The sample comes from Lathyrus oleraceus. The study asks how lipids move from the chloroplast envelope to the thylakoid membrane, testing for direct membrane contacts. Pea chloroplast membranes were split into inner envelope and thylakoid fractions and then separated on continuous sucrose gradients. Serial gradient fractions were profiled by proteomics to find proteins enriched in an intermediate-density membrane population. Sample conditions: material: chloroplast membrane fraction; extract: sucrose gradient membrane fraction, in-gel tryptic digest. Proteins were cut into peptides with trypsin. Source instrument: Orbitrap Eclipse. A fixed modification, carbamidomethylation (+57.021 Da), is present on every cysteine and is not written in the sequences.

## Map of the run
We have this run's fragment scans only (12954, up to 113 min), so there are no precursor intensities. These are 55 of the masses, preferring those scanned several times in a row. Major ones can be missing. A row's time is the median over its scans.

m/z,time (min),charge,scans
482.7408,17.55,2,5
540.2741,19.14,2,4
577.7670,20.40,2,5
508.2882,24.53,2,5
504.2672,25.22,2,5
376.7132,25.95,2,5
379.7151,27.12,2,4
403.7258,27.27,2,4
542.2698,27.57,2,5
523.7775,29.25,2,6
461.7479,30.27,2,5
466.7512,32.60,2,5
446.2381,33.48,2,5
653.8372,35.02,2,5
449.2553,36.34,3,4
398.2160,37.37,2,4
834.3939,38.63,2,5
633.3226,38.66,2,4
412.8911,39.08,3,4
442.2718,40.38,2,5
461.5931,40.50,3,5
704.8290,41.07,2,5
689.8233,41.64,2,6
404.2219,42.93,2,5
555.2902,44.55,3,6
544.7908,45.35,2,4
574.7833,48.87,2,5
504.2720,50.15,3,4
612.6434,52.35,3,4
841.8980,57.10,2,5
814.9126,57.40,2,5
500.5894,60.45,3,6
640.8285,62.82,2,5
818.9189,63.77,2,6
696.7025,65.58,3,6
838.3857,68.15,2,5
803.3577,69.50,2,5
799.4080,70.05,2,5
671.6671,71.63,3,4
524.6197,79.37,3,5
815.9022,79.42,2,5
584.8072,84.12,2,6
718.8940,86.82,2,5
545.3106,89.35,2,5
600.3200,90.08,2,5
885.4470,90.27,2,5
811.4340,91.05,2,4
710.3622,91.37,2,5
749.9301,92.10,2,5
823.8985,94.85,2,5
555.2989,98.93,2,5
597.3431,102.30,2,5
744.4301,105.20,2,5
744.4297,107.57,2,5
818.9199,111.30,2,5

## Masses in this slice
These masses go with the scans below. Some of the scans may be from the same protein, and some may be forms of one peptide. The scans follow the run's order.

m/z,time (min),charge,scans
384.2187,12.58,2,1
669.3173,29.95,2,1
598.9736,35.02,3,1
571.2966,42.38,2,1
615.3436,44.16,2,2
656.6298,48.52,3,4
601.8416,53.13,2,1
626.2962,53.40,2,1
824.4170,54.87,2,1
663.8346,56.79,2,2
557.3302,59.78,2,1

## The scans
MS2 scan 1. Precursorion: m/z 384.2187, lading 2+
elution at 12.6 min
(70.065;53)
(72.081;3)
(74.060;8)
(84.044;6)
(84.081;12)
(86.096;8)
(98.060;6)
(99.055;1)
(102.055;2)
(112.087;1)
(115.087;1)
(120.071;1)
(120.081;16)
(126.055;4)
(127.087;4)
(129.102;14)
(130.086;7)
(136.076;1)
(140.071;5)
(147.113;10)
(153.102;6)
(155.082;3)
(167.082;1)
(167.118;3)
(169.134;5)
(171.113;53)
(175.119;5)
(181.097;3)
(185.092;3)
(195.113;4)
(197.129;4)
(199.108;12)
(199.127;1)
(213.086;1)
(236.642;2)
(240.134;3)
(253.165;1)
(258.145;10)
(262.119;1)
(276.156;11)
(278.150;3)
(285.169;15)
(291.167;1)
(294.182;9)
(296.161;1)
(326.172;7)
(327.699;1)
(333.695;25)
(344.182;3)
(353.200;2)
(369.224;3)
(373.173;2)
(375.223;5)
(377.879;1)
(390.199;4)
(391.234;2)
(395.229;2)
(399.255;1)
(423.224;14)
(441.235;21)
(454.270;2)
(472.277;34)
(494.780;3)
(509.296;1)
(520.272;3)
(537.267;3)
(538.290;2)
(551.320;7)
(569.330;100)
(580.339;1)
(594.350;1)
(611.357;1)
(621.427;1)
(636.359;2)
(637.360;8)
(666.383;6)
Suggested sequence: TPPPVEK
Probability: 99%
Also possible: none found
Protein: RRM domain-containing protein (KIW84_051668, A0A9D4WMP7)
Peak assignments:
ion	m/z
y(5)	569.33
a(2)	171.11
imm(P)	70.07
y(4)	472.28
y(6)^2	333.70
y(5)^2	285.17
y(1)-H2O	129.10
int PPVE	423.22
imm(K-NH3)	84.08
b(2)	199.11
y(2)	276.16
y(2)-H2O	258.15
y(1)	147.11
int PPV	294.18
a(1)	74.06
y(1)-NH3	130.09
y(5)-H2O	551.32
int PVE	326.17
imm(E-H2O)	84.04
y(6)	666.38
int PV-CO	169.13
y(3)	375.22
int PV	197.13
int PP	195.11
int PP-CO	167.12
imm(V)	72.08
b(3)-H2O	278.15
b(2)-H2O	181.10
int PPPV	391.23
imm(E)	102.06
y(4)-H2O	454.27
y(4)^2	236.64
b(3)	296.16

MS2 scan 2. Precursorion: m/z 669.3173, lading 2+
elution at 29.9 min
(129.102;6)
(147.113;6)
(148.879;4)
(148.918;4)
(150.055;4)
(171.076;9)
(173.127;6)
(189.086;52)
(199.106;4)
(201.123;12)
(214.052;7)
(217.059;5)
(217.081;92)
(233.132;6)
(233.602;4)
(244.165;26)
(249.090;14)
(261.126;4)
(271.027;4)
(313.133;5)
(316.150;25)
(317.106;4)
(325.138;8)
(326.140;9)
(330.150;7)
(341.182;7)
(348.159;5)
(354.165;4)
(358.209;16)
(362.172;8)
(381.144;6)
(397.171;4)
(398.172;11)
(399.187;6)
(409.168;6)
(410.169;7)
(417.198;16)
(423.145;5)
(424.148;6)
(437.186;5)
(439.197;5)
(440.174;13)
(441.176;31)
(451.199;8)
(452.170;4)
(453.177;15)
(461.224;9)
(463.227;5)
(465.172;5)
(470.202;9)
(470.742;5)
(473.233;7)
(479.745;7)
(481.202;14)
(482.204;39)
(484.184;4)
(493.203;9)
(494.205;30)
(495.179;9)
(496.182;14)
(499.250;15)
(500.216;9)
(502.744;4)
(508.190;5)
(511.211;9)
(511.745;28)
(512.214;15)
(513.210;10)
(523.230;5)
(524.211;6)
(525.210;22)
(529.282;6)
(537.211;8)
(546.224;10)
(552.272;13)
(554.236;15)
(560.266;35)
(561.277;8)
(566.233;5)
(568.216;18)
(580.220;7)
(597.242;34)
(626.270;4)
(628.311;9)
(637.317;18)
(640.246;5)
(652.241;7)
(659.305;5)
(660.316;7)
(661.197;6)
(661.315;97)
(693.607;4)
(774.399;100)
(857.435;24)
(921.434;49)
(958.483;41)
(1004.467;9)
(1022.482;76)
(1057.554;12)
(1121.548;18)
Suggested sequence: SEVTM(ox)LTSDNPK
Probability: 99%
Also possible: none found
Protein: UDP-N-acetylmuramoyl-L-alanyl-D-glutamate--2,6-diaminopimelate ligase MurE homolog, chloroplastic (KIW84_070875, A0A9D4ZSV2)
Peak assignments:
ion	m/z
y(7)	774.40
y(6)	661.32
b(2)	217.08
y(9)	1022.48
a(2)	189.09
y(8)	921.43
y(9)-CH4SO	958.48
y(5)	560.27
y(9)^2	511.75
y(2)	244.17
b(3)	316.15
y(8)-CH4SO	857.44
prec-CH4SO^2	637.32
y(10)	1121.55
y(3)	358.21
b(4)	417.20
int TM(ox)	249.09
y(10)-H2O^2	552.27
int VT	201.12
y(10)-CH4SO	1057.55
b(5)-H2O	546.22
y(8)^2	461.22
y(9)-H2O	1004.47
int TM(ox)L	362.17
y(10)^2	561.28
y(3)-NH3	341.18
int VTM(ox)-H2O	330.15
prec-H2O^2	660.32
y(9)-CH4SO^2	479.75
y(4)	473.23
y(1)	147.11
int M(ox)L-CO	233.13
y(1)-H2O	129.10
int VT-CO	173.13
b(4)-H2O	399.19
y(10)-CH4SO^2	529.28
b(6)-H2O	659.31
int VTM(ox)	348.16
y(9)-H2O^2	502.74
int M(ox)L	261.13
int SDN	317.11

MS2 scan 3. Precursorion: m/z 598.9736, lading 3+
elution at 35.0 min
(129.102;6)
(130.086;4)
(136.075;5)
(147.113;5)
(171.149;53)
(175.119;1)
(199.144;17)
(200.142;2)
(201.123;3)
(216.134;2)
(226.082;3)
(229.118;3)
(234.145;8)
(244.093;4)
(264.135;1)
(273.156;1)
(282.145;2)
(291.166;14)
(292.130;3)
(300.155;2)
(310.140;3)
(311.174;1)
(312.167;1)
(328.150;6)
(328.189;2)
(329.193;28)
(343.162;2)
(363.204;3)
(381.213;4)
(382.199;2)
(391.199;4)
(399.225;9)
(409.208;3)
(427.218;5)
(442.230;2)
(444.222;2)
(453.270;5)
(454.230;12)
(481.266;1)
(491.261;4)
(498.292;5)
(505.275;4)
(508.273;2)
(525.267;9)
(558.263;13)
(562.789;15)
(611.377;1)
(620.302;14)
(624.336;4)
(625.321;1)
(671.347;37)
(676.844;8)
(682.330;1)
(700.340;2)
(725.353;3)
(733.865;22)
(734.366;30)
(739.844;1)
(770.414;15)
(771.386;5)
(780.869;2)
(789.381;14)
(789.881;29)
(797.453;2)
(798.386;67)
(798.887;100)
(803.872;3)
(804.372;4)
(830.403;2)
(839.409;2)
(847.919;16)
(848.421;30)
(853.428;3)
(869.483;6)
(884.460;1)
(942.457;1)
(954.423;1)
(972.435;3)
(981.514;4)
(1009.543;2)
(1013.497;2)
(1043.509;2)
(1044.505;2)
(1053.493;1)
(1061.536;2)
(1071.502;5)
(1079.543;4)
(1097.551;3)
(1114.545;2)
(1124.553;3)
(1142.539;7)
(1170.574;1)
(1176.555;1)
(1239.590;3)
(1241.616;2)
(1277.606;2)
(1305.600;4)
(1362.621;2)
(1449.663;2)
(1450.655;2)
Suggested sequence: VVENIDDRTQVAYGSK as its M+1 isotope
Probability: 90%
Also possible: none found
Protein: Sedoheptulose-1,7-bisphosphatase, chloroplastic (KIW84_053711, A0A9D4WVP7)
Peak assignments:
ion	m/z
y(14)^2+i	798.89
y(14)^2	798.39
a(2)	171.15
y(13)^2+i	734.37
y(15)^2+i	848.42
y(14)-NH3^2	789.88
y(13)^2	733.87
b(2)	199.14
y(15)^2	847.92
y(10)^2	562.79
y(14)-H2O^2	789.38
y(11)^2	620.30
y(3)	291.17
y(4)	454.23
y(5)	525.27
y(12)^2	676.84
y(2)	234.15
y(1)-H2O	129.10
y(1)	147.11
imm(Y)	136.08
int VAYG	391.20
y(9)^2	505.28
y(1)-NH3	130.09
y(6)	624.34
int EN	244.09
int AYG	292.13
int VE	229.12
int EN-H2O	226.08
y(13)-NH3^2	725.35
y(11)	1239.59
int VE-CO	201.12
y(9)	1009.54
y(15)-NH3^2	839.41
int VEN	343.16
y(2)-H2O	216.13
b(3)	328.19
b(4)	442.23
y(3)-H2O	273.16
b(10)	1170.57

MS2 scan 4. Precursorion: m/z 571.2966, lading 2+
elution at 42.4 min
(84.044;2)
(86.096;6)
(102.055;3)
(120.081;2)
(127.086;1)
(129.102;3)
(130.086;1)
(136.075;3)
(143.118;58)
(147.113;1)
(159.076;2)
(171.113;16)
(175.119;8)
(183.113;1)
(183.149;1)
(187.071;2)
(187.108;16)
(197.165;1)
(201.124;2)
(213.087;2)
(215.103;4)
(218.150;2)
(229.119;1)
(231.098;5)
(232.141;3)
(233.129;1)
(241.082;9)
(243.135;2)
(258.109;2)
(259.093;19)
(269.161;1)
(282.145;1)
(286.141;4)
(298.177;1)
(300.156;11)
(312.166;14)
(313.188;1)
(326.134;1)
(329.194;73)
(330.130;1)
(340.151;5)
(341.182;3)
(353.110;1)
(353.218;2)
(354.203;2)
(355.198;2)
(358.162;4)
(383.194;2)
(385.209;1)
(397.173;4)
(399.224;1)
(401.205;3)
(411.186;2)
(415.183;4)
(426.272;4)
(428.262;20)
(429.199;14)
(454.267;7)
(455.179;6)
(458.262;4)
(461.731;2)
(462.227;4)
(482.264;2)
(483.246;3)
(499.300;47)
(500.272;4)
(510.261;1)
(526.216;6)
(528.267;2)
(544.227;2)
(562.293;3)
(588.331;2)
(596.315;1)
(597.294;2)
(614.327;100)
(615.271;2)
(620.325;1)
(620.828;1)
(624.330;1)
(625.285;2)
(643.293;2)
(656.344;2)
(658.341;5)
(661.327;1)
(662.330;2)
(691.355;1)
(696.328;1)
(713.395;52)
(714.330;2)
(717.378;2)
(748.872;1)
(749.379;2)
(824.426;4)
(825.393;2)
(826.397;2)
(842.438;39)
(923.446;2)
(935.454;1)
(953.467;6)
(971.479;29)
Suggested sequence: GIEEVDAVPGR
Probability: 99%
Also possible: none found
Protein: UDP-N-acetylmuramoyl-L-alanyl-D-glutamate--2,6-diaminopimelate ligase MurE homolog, chloroplastic (KIW84_070875, A0A9D4ZSV2)
Peak assignments:
ion	m/z
y(6)	614.33
y(3)	329.19
a(2)	143.12
y(7)	713.40
y(5)	499.30
y(8)	842.44
y(9)	971.48
y(4)	428.26
int EE	259.09
b(2)	171.11
int VD-CO	187.11
y(3)-NH3	312.17
b(4)	429.20
b(3)	300.16
int EE-H2O	241.08
y(1)	175.12
y(9)-H2O	953.47
imm(L/I)	86.10
int EE-CO	231.10
int EEV-H2O	340.15
a(5)	500.27
int EEV	358.16
int VDA	286.14
int EVDA	415.18
int VD	215.10
y(8)-H2O	824.43
imm(E)	102.06
prec-H2O^2	562.29
a(4)	401.21
y(2)	232.14
imm(E-H2O)	84.04
b(7)	714.33
b(5)	528.27
int DAVP	383.19
b(6)-H2O	625.29
int DA-CO	159.08
y(6)-NH3	597.29
int DA	187.07
int EV-CO	201.12
b(6)	643.29
b(4)-H2O	411.19
int IE	243.14
b(3)-H2O	282.15
b(7)-H2O	696.33
int EV	229.12
b(5)-H2O	510.26
y(6)-H2O	596.32
int VDAV	385.21

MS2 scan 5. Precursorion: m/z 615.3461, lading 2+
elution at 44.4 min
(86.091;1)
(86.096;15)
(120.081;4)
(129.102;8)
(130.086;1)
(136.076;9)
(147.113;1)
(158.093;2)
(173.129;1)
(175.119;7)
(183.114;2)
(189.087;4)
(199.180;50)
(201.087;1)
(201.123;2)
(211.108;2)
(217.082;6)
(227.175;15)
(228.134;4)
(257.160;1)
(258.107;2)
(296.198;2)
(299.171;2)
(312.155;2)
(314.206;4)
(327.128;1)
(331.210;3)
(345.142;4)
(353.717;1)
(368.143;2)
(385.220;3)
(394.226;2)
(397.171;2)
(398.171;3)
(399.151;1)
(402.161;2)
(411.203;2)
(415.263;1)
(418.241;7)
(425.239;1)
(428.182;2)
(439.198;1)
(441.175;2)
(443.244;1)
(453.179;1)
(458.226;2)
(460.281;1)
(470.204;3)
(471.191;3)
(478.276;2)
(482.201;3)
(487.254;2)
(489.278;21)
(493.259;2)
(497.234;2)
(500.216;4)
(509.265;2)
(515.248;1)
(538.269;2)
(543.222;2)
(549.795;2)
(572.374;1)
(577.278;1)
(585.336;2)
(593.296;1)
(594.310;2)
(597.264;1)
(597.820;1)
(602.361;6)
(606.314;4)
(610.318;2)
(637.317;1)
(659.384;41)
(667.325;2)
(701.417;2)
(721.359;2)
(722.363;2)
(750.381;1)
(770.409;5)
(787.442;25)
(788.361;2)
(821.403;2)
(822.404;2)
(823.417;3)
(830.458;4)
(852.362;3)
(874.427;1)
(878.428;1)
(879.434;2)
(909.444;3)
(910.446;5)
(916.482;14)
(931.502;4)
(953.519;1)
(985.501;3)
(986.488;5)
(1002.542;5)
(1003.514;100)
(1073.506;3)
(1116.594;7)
Suggested sequence: IISEQGIASGVR
Probability: 99%
Also possible: none found
Protein: Probable alanine--tRNA ligase, chloroplastic (KIW84_050017, A0A9D5A8U8)
Peak assignments:
ion	m/z
y(10)	1003.51
a(2)	199.18
y(7)	659.38
y(8)	787.44
y(5)	489.28
b(2)	227.18
imm(L/I)	86.10
y(9)	916.48
y(11)	1116.59
y(4)	418.24
y(1)	175.12
int SE	217.08
y(6)	602.36
y(8)-NH3	770.41
y(10)-NH3	986.49
b(3)	314.21
int SE-CO	189.09
int SEQ	345.14
y(10)-H2O	985.50
y(3)	331.21
y(8)-H2O^2	385.22
y(8)^2	394.23
int IS	201.12
int SEQG	402.16
y(11)-H2O^2	549.80
int ISEQ	458.23
int IS-H2O	183.11
int EQ	258.11
y(1)-NH3	158.09
y(6)-NH3	585.34
b(6)-H2O	610.32
y(10)-H2O^2	493.26
b(3)-H2O	296.20
int SEQ-H2O	327.13
b(4)-H2O	425.24
int IS-CO	173.13
b(4)	443.24
y(2)-NH3	257.16
Likely also present: LNATEENLVVK [z=2] - y(1) 147.11, b(2) 228.13, b(3) 299.17, y(5) 572.37, y(6) 701.42, y(7) 830.46, y(9) 1002.54

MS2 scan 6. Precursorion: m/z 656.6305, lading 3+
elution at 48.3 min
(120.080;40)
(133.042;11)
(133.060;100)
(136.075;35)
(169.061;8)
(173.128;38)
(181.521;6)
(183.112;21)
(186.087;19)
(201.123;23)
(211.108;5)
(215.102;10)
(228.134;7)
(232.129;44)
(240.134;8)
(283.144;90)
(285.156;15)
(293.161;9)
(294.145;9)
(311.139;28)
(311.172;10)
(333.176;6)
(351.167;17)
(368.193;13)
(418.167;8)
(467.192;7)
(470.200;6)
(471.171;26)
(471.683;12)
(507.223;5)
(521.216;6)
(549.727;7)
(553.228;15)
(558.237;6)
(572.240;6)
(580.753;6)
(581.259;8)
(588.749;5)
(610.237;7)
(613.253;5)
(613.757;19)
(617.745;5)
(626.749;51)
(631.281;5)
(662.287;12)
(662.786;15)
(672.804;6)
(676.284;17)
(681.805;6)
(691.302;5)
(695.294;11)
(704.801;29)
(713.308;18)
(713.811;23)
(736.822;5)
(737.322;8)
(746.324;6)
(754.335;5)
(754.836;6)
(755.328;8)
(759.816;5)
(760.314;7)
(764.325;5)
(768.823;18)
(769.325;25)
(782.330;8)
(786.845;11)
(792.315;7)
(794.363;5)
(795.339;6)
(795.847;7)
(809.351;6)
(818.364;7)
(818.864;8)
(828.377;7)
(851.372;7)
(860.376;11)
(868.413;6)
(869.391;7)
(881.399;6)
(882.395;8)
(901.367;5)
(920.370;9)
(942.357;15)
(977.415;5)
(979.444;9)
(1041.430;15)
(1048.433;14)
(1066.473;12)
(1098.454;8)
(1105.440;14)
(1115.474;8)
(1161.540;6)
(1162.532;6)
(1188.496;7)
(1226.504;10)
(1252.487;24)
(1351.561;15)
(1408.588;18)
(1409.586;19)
Suggested sequence: FYCSPHQGAGM(ox)VGQVTVN
Probability: 99%
Also possible: none found
Protein: Plastocyanin, chloroplastic (PETE, P16002)
Peak assignments:
ion	m/z
y(1)	133.06
a(2)	283.14
b(11)^2	626.75
y(2)	232.13
imm(F)	120.08
int VT-CO	173.13
imm(Y)	136.08
b(13)^2	704.80
b(2)	311.14
b(3)	471.17
b(14)^2+i	769.33
b(11)	1252.49
int VT	201.12
int VT-H2O	183.11
int QG	186.09
b(13)+i	1409.59
b(14)^2	768.82
b(13)	1408.59
b(12)^2	676.28
b(10)^2	553.23
b(12)	1351.56
int VGQ	285.16
b(10)	1105.44
b(9)	1048.43
b(16)-NH3^2	860.38
imm(C(cam))	133.04
y(2)-NH3	215.10
b(7)	920.37
b(15)^2+i	818.86
b(15)^2	818.36
b(6)	792.32
b(11)-CH4SO	1188.50
b(14)-NH3^2	760.31
int QV	228.13
b(15)-H2O^2	809.35
y(3)	333.18
a(6)	764.33
b(14)-H2O^2	759.82
b(11)-H2O^2	617.75

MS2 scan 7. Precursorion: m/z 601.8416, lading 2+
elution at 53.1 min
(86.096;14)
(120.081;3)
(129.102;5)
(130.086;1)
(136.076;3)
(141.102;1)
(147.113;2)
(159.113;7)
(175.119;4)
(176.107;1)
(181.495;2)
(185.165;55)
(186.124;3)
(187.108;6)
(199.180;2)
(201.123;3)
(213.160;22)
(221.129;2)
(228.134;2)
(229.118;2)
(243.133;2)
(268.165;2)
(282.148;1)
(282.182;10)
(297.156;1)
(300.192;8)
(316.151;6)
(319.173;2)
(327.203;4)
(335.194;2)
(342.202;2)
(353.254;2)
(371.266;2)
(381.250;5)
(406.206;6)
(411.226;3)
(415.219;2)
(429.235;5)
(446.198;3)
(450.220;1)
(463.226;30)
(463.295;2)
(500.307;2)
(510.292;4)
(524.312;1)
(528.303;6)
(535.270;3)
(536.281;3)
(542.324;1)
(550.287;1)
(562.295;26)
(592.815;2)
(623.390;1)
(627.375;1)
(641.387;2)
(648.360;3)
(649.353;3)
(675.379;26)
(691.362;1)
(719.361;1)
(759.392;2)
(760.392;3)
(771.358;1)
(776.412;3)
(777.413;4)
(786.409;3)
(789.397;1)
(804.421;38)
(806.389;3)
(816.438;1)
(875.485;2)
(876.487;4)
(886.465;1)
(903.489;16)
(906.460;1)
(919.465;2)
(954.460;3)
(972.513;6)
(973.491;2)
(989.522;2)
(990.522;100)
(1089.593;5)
Suggested sequence: IVSVELVGSGSR
Probability: 99%
Also possible: none found
Protein: Heat shock 70 kDa protein 16 (KIW84_054973, A0A9D4WX15)
Peak assignments:
ion	m/z
y(10)	990.52
a(2)	185.17
y(8)	804.42
y(5)	463.23
y(6)	562.30
y(7)	675.38
b(2)	213.16
y(9)	903.49
imm(L/I)	86.10
b(3)-H2O	282.18
b(3)	300.19
int VS-CO	159.11
y(10)-H2O	972.51
int VS	187.11
b(5)	528.30
int SVE	316.15
y(4)	406.21
b(4)-H2O	381.25
int SVEL	429.24
y(11)	1089.59
y(1)	175.12
b(5)-H2O	510.29
y(8)-H2O	786.41
y(5)-NH3	446.20
int VE-CO	201.12
int VEL	342.20
y(10)-NH3	973.49
int VE	229.12
int EL	243.13
int VSVE	415.22
y(3)	319.17
b(6)	641.39
a(5)	500.31
y(9)-NH3	886.47

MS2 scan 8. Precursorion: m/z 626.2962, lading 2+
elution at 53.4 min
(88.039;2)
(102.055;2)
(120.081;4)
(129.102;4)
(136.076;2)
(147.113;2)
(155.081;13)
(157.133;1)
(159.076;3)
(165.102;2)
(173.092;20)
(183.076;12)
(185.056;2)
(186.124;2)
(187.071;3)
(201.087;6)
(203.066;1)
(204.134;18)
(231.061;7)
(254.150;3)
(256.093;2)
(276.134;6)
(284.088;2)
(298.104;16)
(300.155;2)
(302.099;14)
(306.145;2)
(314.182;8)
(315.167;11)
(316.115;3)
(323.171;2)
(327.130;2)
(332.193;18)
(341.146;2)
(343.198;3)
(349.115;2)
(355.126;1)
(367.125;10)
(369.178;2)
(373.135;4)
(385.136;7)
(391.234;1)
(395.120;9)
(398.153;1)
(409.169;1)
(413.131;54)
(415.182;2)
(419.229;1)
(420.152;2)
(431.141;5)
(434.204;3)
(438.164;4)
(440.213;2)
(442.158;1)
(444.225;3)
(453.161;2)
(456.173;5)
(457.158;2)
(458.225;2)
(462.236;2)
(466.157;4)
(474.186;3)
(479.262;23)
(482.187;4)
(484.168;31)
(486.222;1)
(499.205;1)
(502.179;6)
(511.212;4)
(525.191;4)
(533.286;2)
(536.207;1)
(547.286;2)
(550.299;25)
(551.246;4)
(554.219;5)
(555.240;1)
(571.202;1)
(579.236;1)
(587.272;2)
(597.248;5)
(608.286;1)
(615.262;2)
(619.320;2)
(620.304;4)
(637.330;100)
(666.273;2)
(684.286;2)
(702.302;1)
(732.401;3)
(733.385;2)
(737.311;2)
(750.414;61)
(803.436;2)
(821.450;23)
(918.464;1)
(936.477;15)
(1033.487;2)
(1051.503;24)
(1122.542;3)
Suggested sequence: EADDALSAFQGK
Probability: 99%
Also possible: none found
Protein: RRM domain-containing protein (KIW84_051668, A0A9D4WMP7)
Peak assignments:
ion	m/z
y(6)	637.33
y(7)	750.41
b(4)-H2O	413.13
b(5)-H2O	484.17
y(5)	550.30
y(10)	1051.50
y(4)	479.26
y(8)	821.45
a(2)	173.09
y(3)	332.19
y(2)	204.13
b(3)-H2O	298.10
y(9)	936.48
int ADD	302.10
b(2)-H2O	183.08
y(3)-NH3	315.17
y(3)-H2O	314.18
int DD	231.06
int FQ	276.13
b(5)	502.18
b(2)	201.09
b(6)-H2O	597.25
b(4)	431.14
imm(F)	120.08
y(6)-NH3	620.30
int ADDA	373.14
y(1)-H2O	129.10
int ALSA	343.20
int SAFQ	434.20
a(5)	474.19
b(3)	316.12
y(7)-H2O	732.40
int AD	187.07
y(11)	1122.54
int SA	159.08
a(1)	102.06
y(7)-NH3	733.39
y(6)-H2O	619.32
int SAF	306.15
y(2)-H2O	186.12
y(1)	147.11
int DDAL	415.18
y(4)-NH3	462.24
b(7)-H2O	684.29
y(10)-H2O	1033.49
b(6)	615.26
int DAL	300.16
y(8)-H2O	803.44
imm(D)	88.04
int DD-CO	203.07
int LSAF	419.23
y(9)-H2O	918.46

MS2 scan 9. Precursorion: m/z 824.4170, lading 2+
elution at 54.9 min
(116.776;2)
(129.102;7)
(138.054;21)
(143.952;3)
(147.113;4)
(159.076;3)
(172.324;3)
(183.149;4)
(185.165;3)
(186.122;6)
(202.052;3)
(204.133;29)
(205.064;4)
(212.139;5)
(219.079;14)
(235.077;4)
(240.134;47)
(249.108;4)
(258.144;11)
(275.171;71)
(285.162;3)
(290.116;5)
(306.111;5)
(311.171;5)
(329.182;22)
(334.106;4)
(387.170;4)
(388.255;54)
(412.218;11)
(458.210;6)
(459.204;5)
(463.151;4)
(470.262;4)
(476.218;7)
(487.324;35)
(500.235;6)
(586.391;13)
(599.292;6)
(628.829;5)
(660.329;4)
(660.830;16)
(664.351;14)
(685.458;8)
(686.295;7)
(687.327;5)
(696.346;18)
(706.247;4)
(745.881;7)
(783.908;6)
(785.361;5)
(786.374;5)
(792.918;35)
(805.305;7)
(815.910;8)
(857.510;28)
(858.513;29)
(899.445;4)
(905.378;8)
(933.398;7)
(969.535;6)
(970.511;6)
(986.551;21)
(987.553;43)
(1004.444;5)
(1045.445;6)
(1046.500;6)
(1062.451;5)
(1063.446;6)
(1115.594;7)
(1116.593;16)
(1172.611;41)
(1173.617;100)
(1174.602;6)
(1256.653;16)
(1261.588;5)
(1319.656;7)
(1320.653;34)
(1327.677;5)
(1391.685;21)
Suggested sequence: ASVAM(ox)GEEGDVVVIAGK
Probability: 99%
Also possible: none found
Protein: UDP-N-acetylmuramoyl-L-alanyl-D-glutamate--2,6-diaminopimelate ligase MurE homolog, chloroplastic (KIW84_070875, A0A9D4ZSV2)
Peak assignments:
ion	m/z
y(3)	275.17
y(4)	388.26
b(3)-H2O	240.13
y(12)	1172.61
y(5)	487.32
y(9)+i	858.51
y(2)	204.13
y(9)	857.51
b(4)	329.18
y(10)	986.55
int AM(ox)	219.08
y(6)	586.39
b(3)	258.14
b(5)-CH4SO	412.22
prec-NH3^2	815.91
y(7)	685.46
y(13)	1319.66
y(11)	1115.59
y(1)-H2O	129.10
b(5)	476.22
y(2)-H2O	186.12
b(5)-H2O	458.21
b(4)-H2O	311.17
y(13)^2	660.33
y(1)	147.11
int M(ox)G	205.06
int M(ox)GEE	463.15
int M(ox)GE	334.11
b(2)	159.08

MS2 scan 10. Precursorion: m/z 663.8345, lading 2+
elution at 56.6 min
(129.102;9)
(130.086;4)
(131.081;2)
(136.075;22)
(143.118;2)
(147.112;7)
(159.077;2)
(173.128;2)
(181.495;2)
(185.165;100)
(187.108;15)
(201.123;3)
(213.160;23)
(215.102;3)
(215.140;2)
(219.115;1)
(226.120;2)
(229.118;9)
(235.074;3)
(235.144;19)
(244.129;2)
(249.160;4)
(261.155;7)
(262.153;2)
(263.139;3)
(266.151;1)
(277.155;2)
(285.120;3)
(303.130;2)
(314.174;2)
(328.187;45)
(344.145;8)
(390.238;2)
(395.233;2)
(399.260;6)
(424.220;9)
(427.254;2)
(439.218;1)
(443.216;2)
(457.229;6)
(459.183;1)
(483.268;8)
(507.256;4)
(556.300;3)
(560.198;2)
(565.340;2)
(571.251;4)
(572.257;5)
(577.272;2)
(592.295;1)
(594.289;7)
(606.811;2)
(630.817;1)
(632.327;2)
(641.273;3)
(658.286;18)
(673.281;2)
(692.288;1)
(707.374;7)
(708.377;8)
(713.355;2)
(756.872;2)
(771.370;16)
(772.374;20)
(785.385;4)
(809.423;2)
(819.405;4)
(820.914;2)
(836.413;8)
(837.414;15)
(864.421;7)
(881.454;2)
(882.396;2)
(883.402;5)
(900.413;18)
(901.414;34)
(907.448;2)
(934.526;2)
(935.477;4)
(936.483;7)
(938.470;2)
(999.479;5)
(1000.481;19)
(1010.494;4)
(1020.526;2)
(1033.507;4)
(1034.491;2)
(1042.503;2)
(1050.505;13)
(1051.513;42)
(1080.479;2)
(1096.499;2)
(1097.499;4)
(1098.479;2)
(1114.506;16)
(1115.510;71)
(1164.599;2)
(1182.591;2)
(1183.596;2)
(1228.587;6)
Suggested sequence: VIDVELSM(ox)YNK
Probability: 99%
Also possible: none found
Protein: RRM domain-containing protein (KIW84_051668, A0A9D4WMP7)
Peak assignments:
ion	m/z
a(2)	185.17
b(3)	328.19
b(2)	213.16
imm(Y)	136.08
y(7)	900.41
y(5)	658.29
y(9)	1114.51
y(6)	771.37
y(9)-CH4SO	1050.51
y(1)-H2O	129.10
y(3)	424.22
y(7)-CH4SO	836.41
int DVE	344.15
y(6)-CH4SO	707.37
y(5)-CH4SO	594.29
y(2)	261.16
y(1)	147.11
int IDVE	457.23
a(4)	399.26
y(8)	999.48
y(4)-CH4SO	507.26
y(4)	571.25
y(1)-NH3	130.09
y(8)-CH4SO	935.48
b(5)	556.30
y(2)-NH3	244.13
b(4)	427.25
y(9)-H2O	1096.50
y(7)-H2O	882.40

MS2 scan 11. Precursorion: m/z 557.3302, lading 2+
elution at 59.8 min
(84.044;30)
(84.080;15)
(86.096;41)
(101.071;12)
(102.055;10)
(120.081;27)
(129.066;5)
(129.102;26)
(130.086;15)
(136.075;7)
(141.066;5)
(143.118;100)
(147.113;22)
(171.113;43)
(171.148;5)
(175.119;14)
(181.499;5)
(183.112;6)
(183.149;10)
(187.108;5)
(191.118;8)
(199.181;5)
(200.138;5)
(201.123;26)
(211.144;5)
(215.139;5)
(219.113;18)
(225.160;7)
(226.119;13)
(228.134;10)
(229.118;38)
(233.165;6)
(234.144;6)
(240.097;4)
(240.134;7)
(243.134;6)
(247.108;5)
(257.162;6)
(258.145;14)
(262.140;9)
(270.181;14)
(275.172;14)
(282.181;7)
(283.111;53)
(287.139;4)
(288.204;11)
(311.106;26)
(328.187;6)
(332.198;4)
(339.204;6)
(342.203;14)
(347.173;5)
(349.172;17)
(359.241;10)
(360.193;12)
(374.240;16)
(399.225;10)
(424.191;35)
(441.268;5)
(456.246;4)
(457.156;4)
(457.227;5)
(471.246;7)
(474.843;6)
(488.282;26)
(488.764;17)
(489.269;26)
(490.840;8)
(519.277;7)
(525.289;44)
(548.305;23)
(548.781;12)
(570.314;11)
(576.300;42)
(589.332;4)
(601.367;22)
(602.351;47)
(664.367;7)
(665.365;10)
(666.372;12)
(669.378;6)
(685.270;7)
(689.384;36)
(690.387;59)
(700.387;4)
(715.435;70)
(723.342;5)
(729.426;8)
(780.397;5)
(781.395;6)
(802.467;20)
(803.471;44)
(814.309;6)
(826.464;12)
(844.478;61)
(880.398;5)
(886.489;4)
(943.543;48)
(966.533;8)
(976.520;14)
Suggested sequence: AVVEIIDVQK
Probability: 99%
Also possible: none found
Protein: Probable alanine--tRNA ligase, chloroplastic (KIW84_050017, A0A9D5A8U8)
Peak assignments:
ion	m/z
a(2)	143.12
y(6)	715.44
y(7)	844.48
y(8)	943.54
y(5)	602.35
b(2)	171.11
imm(L/I)	86.10
imm(E-H2O)	84.04
y(4)	489.27
y(1)-H2O	129.10
y(1)	147.11
y(3)	374.24
imm(K-NH3)	84.08
y(1)-NH3	130.09
int VEI	342.20
y(2)-NH3	258.15
b(3)	270.18
y(2)	275.17
imm(Q)	101.07
y(7)-H2O	826.46
b(4)	399.23
imm(E)	102.06
int EIID	471.25
int VVE	328.19
y(2)-H2O	257.16
int VVEI	441.27
int IDVQ	456.25
Likely also present: M(ox)YLLGGLSDK [z=2] - y(2) 262.14, b(2) 311.11, y(3) 349.17, b(3) 424.19, y(5) 519.28, y(6) 576.30, y(7) 689.38, y(8) 802.47

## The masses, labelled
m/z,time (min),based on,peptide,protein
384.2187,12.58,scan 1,TPPPVEK,RRM domain-containing protein (A0A9D4WMP7)
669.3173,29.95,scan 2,SEVTM(ox)LTSDNPK,"UDP-N-acetylmuramoyl-L-alanyl-D-glutamate--2,6-diaminopimelate ligase MurE homolog, chloroplastic (A0A9D4ZSV2)"
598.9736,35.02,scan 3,VVENIDDRTQVAYGSK as its M+1 isotope,"Sedoheptulose-1,7-bisphosphatase, chloroplastic (A0A9D4WVP7)"
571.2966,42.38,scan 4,GIEEVDAVPGR,"UDP-N-acetylmuramoyl-L-alanyl-D-glutamate--2,6-diaminopimelate ligase MurE homolog, chloroplastic (A0A9D4ZSV2)"
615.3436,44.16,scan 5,IISEQGIASGVR,"Probable alanine--tRNA ligase, chloroplastic (A0A9D5A8U8)"
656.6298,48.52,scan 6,FYCSPHQGAGM(ox)VGQVTVN,PETE
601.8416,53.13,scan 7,IVSVELVGSGSR,Heat shock 70 kDa protein 16 (A0A9D4WX15)
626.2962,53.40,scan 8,EADDALSAFQGK,RRM domain-containing protein (A0A9D4WMP7)
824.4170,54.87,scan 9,ASVAM(ox)GEEGDVVVIAGK,"UDP-N-acetylmuramoyl-L-alanyl-D-glutamate--2,6-diaminopimelate ligase MurE homolog, chloroplastic (A0A9D4ZSV2)"
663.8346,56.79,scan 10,VIDVELSM(ox)YNK,RRM domain-containing protein (A0A9D4WMP7)
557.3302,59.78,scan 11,AVVEIIDVQK,"Probable alanine--tRNA ligase, chloroplastic (A0A9D5A8U8)"

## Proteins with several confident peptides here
- Scans 1, 8 and 10: 3 peptides of RRM domain-containing protein (KIW84_051668, A0A9D4WMP7). These scans cover residues 122-132, 178-184 and 243-254 of its 297 residues.
- Scans 2, 4 and 9: 3 peptides of UDP-N-acetylmuramoyl-L-alanyl-D-glutamate--2,6-diaminopimelate ligase MurE homolog, chloroplastic (KIW84_070875, A0A9D4ZSV2). These scans cover residues 554-564, 628-639 and 691-707 of its 756 residues.
- Scans 5 and 11: 2 peptides of Probable alanine--tRNA ligase, chloroplastic (KIW84_050017, A0A9D5A8U8). These scans cover residues 600-609 and 766-777 of its 970 residues.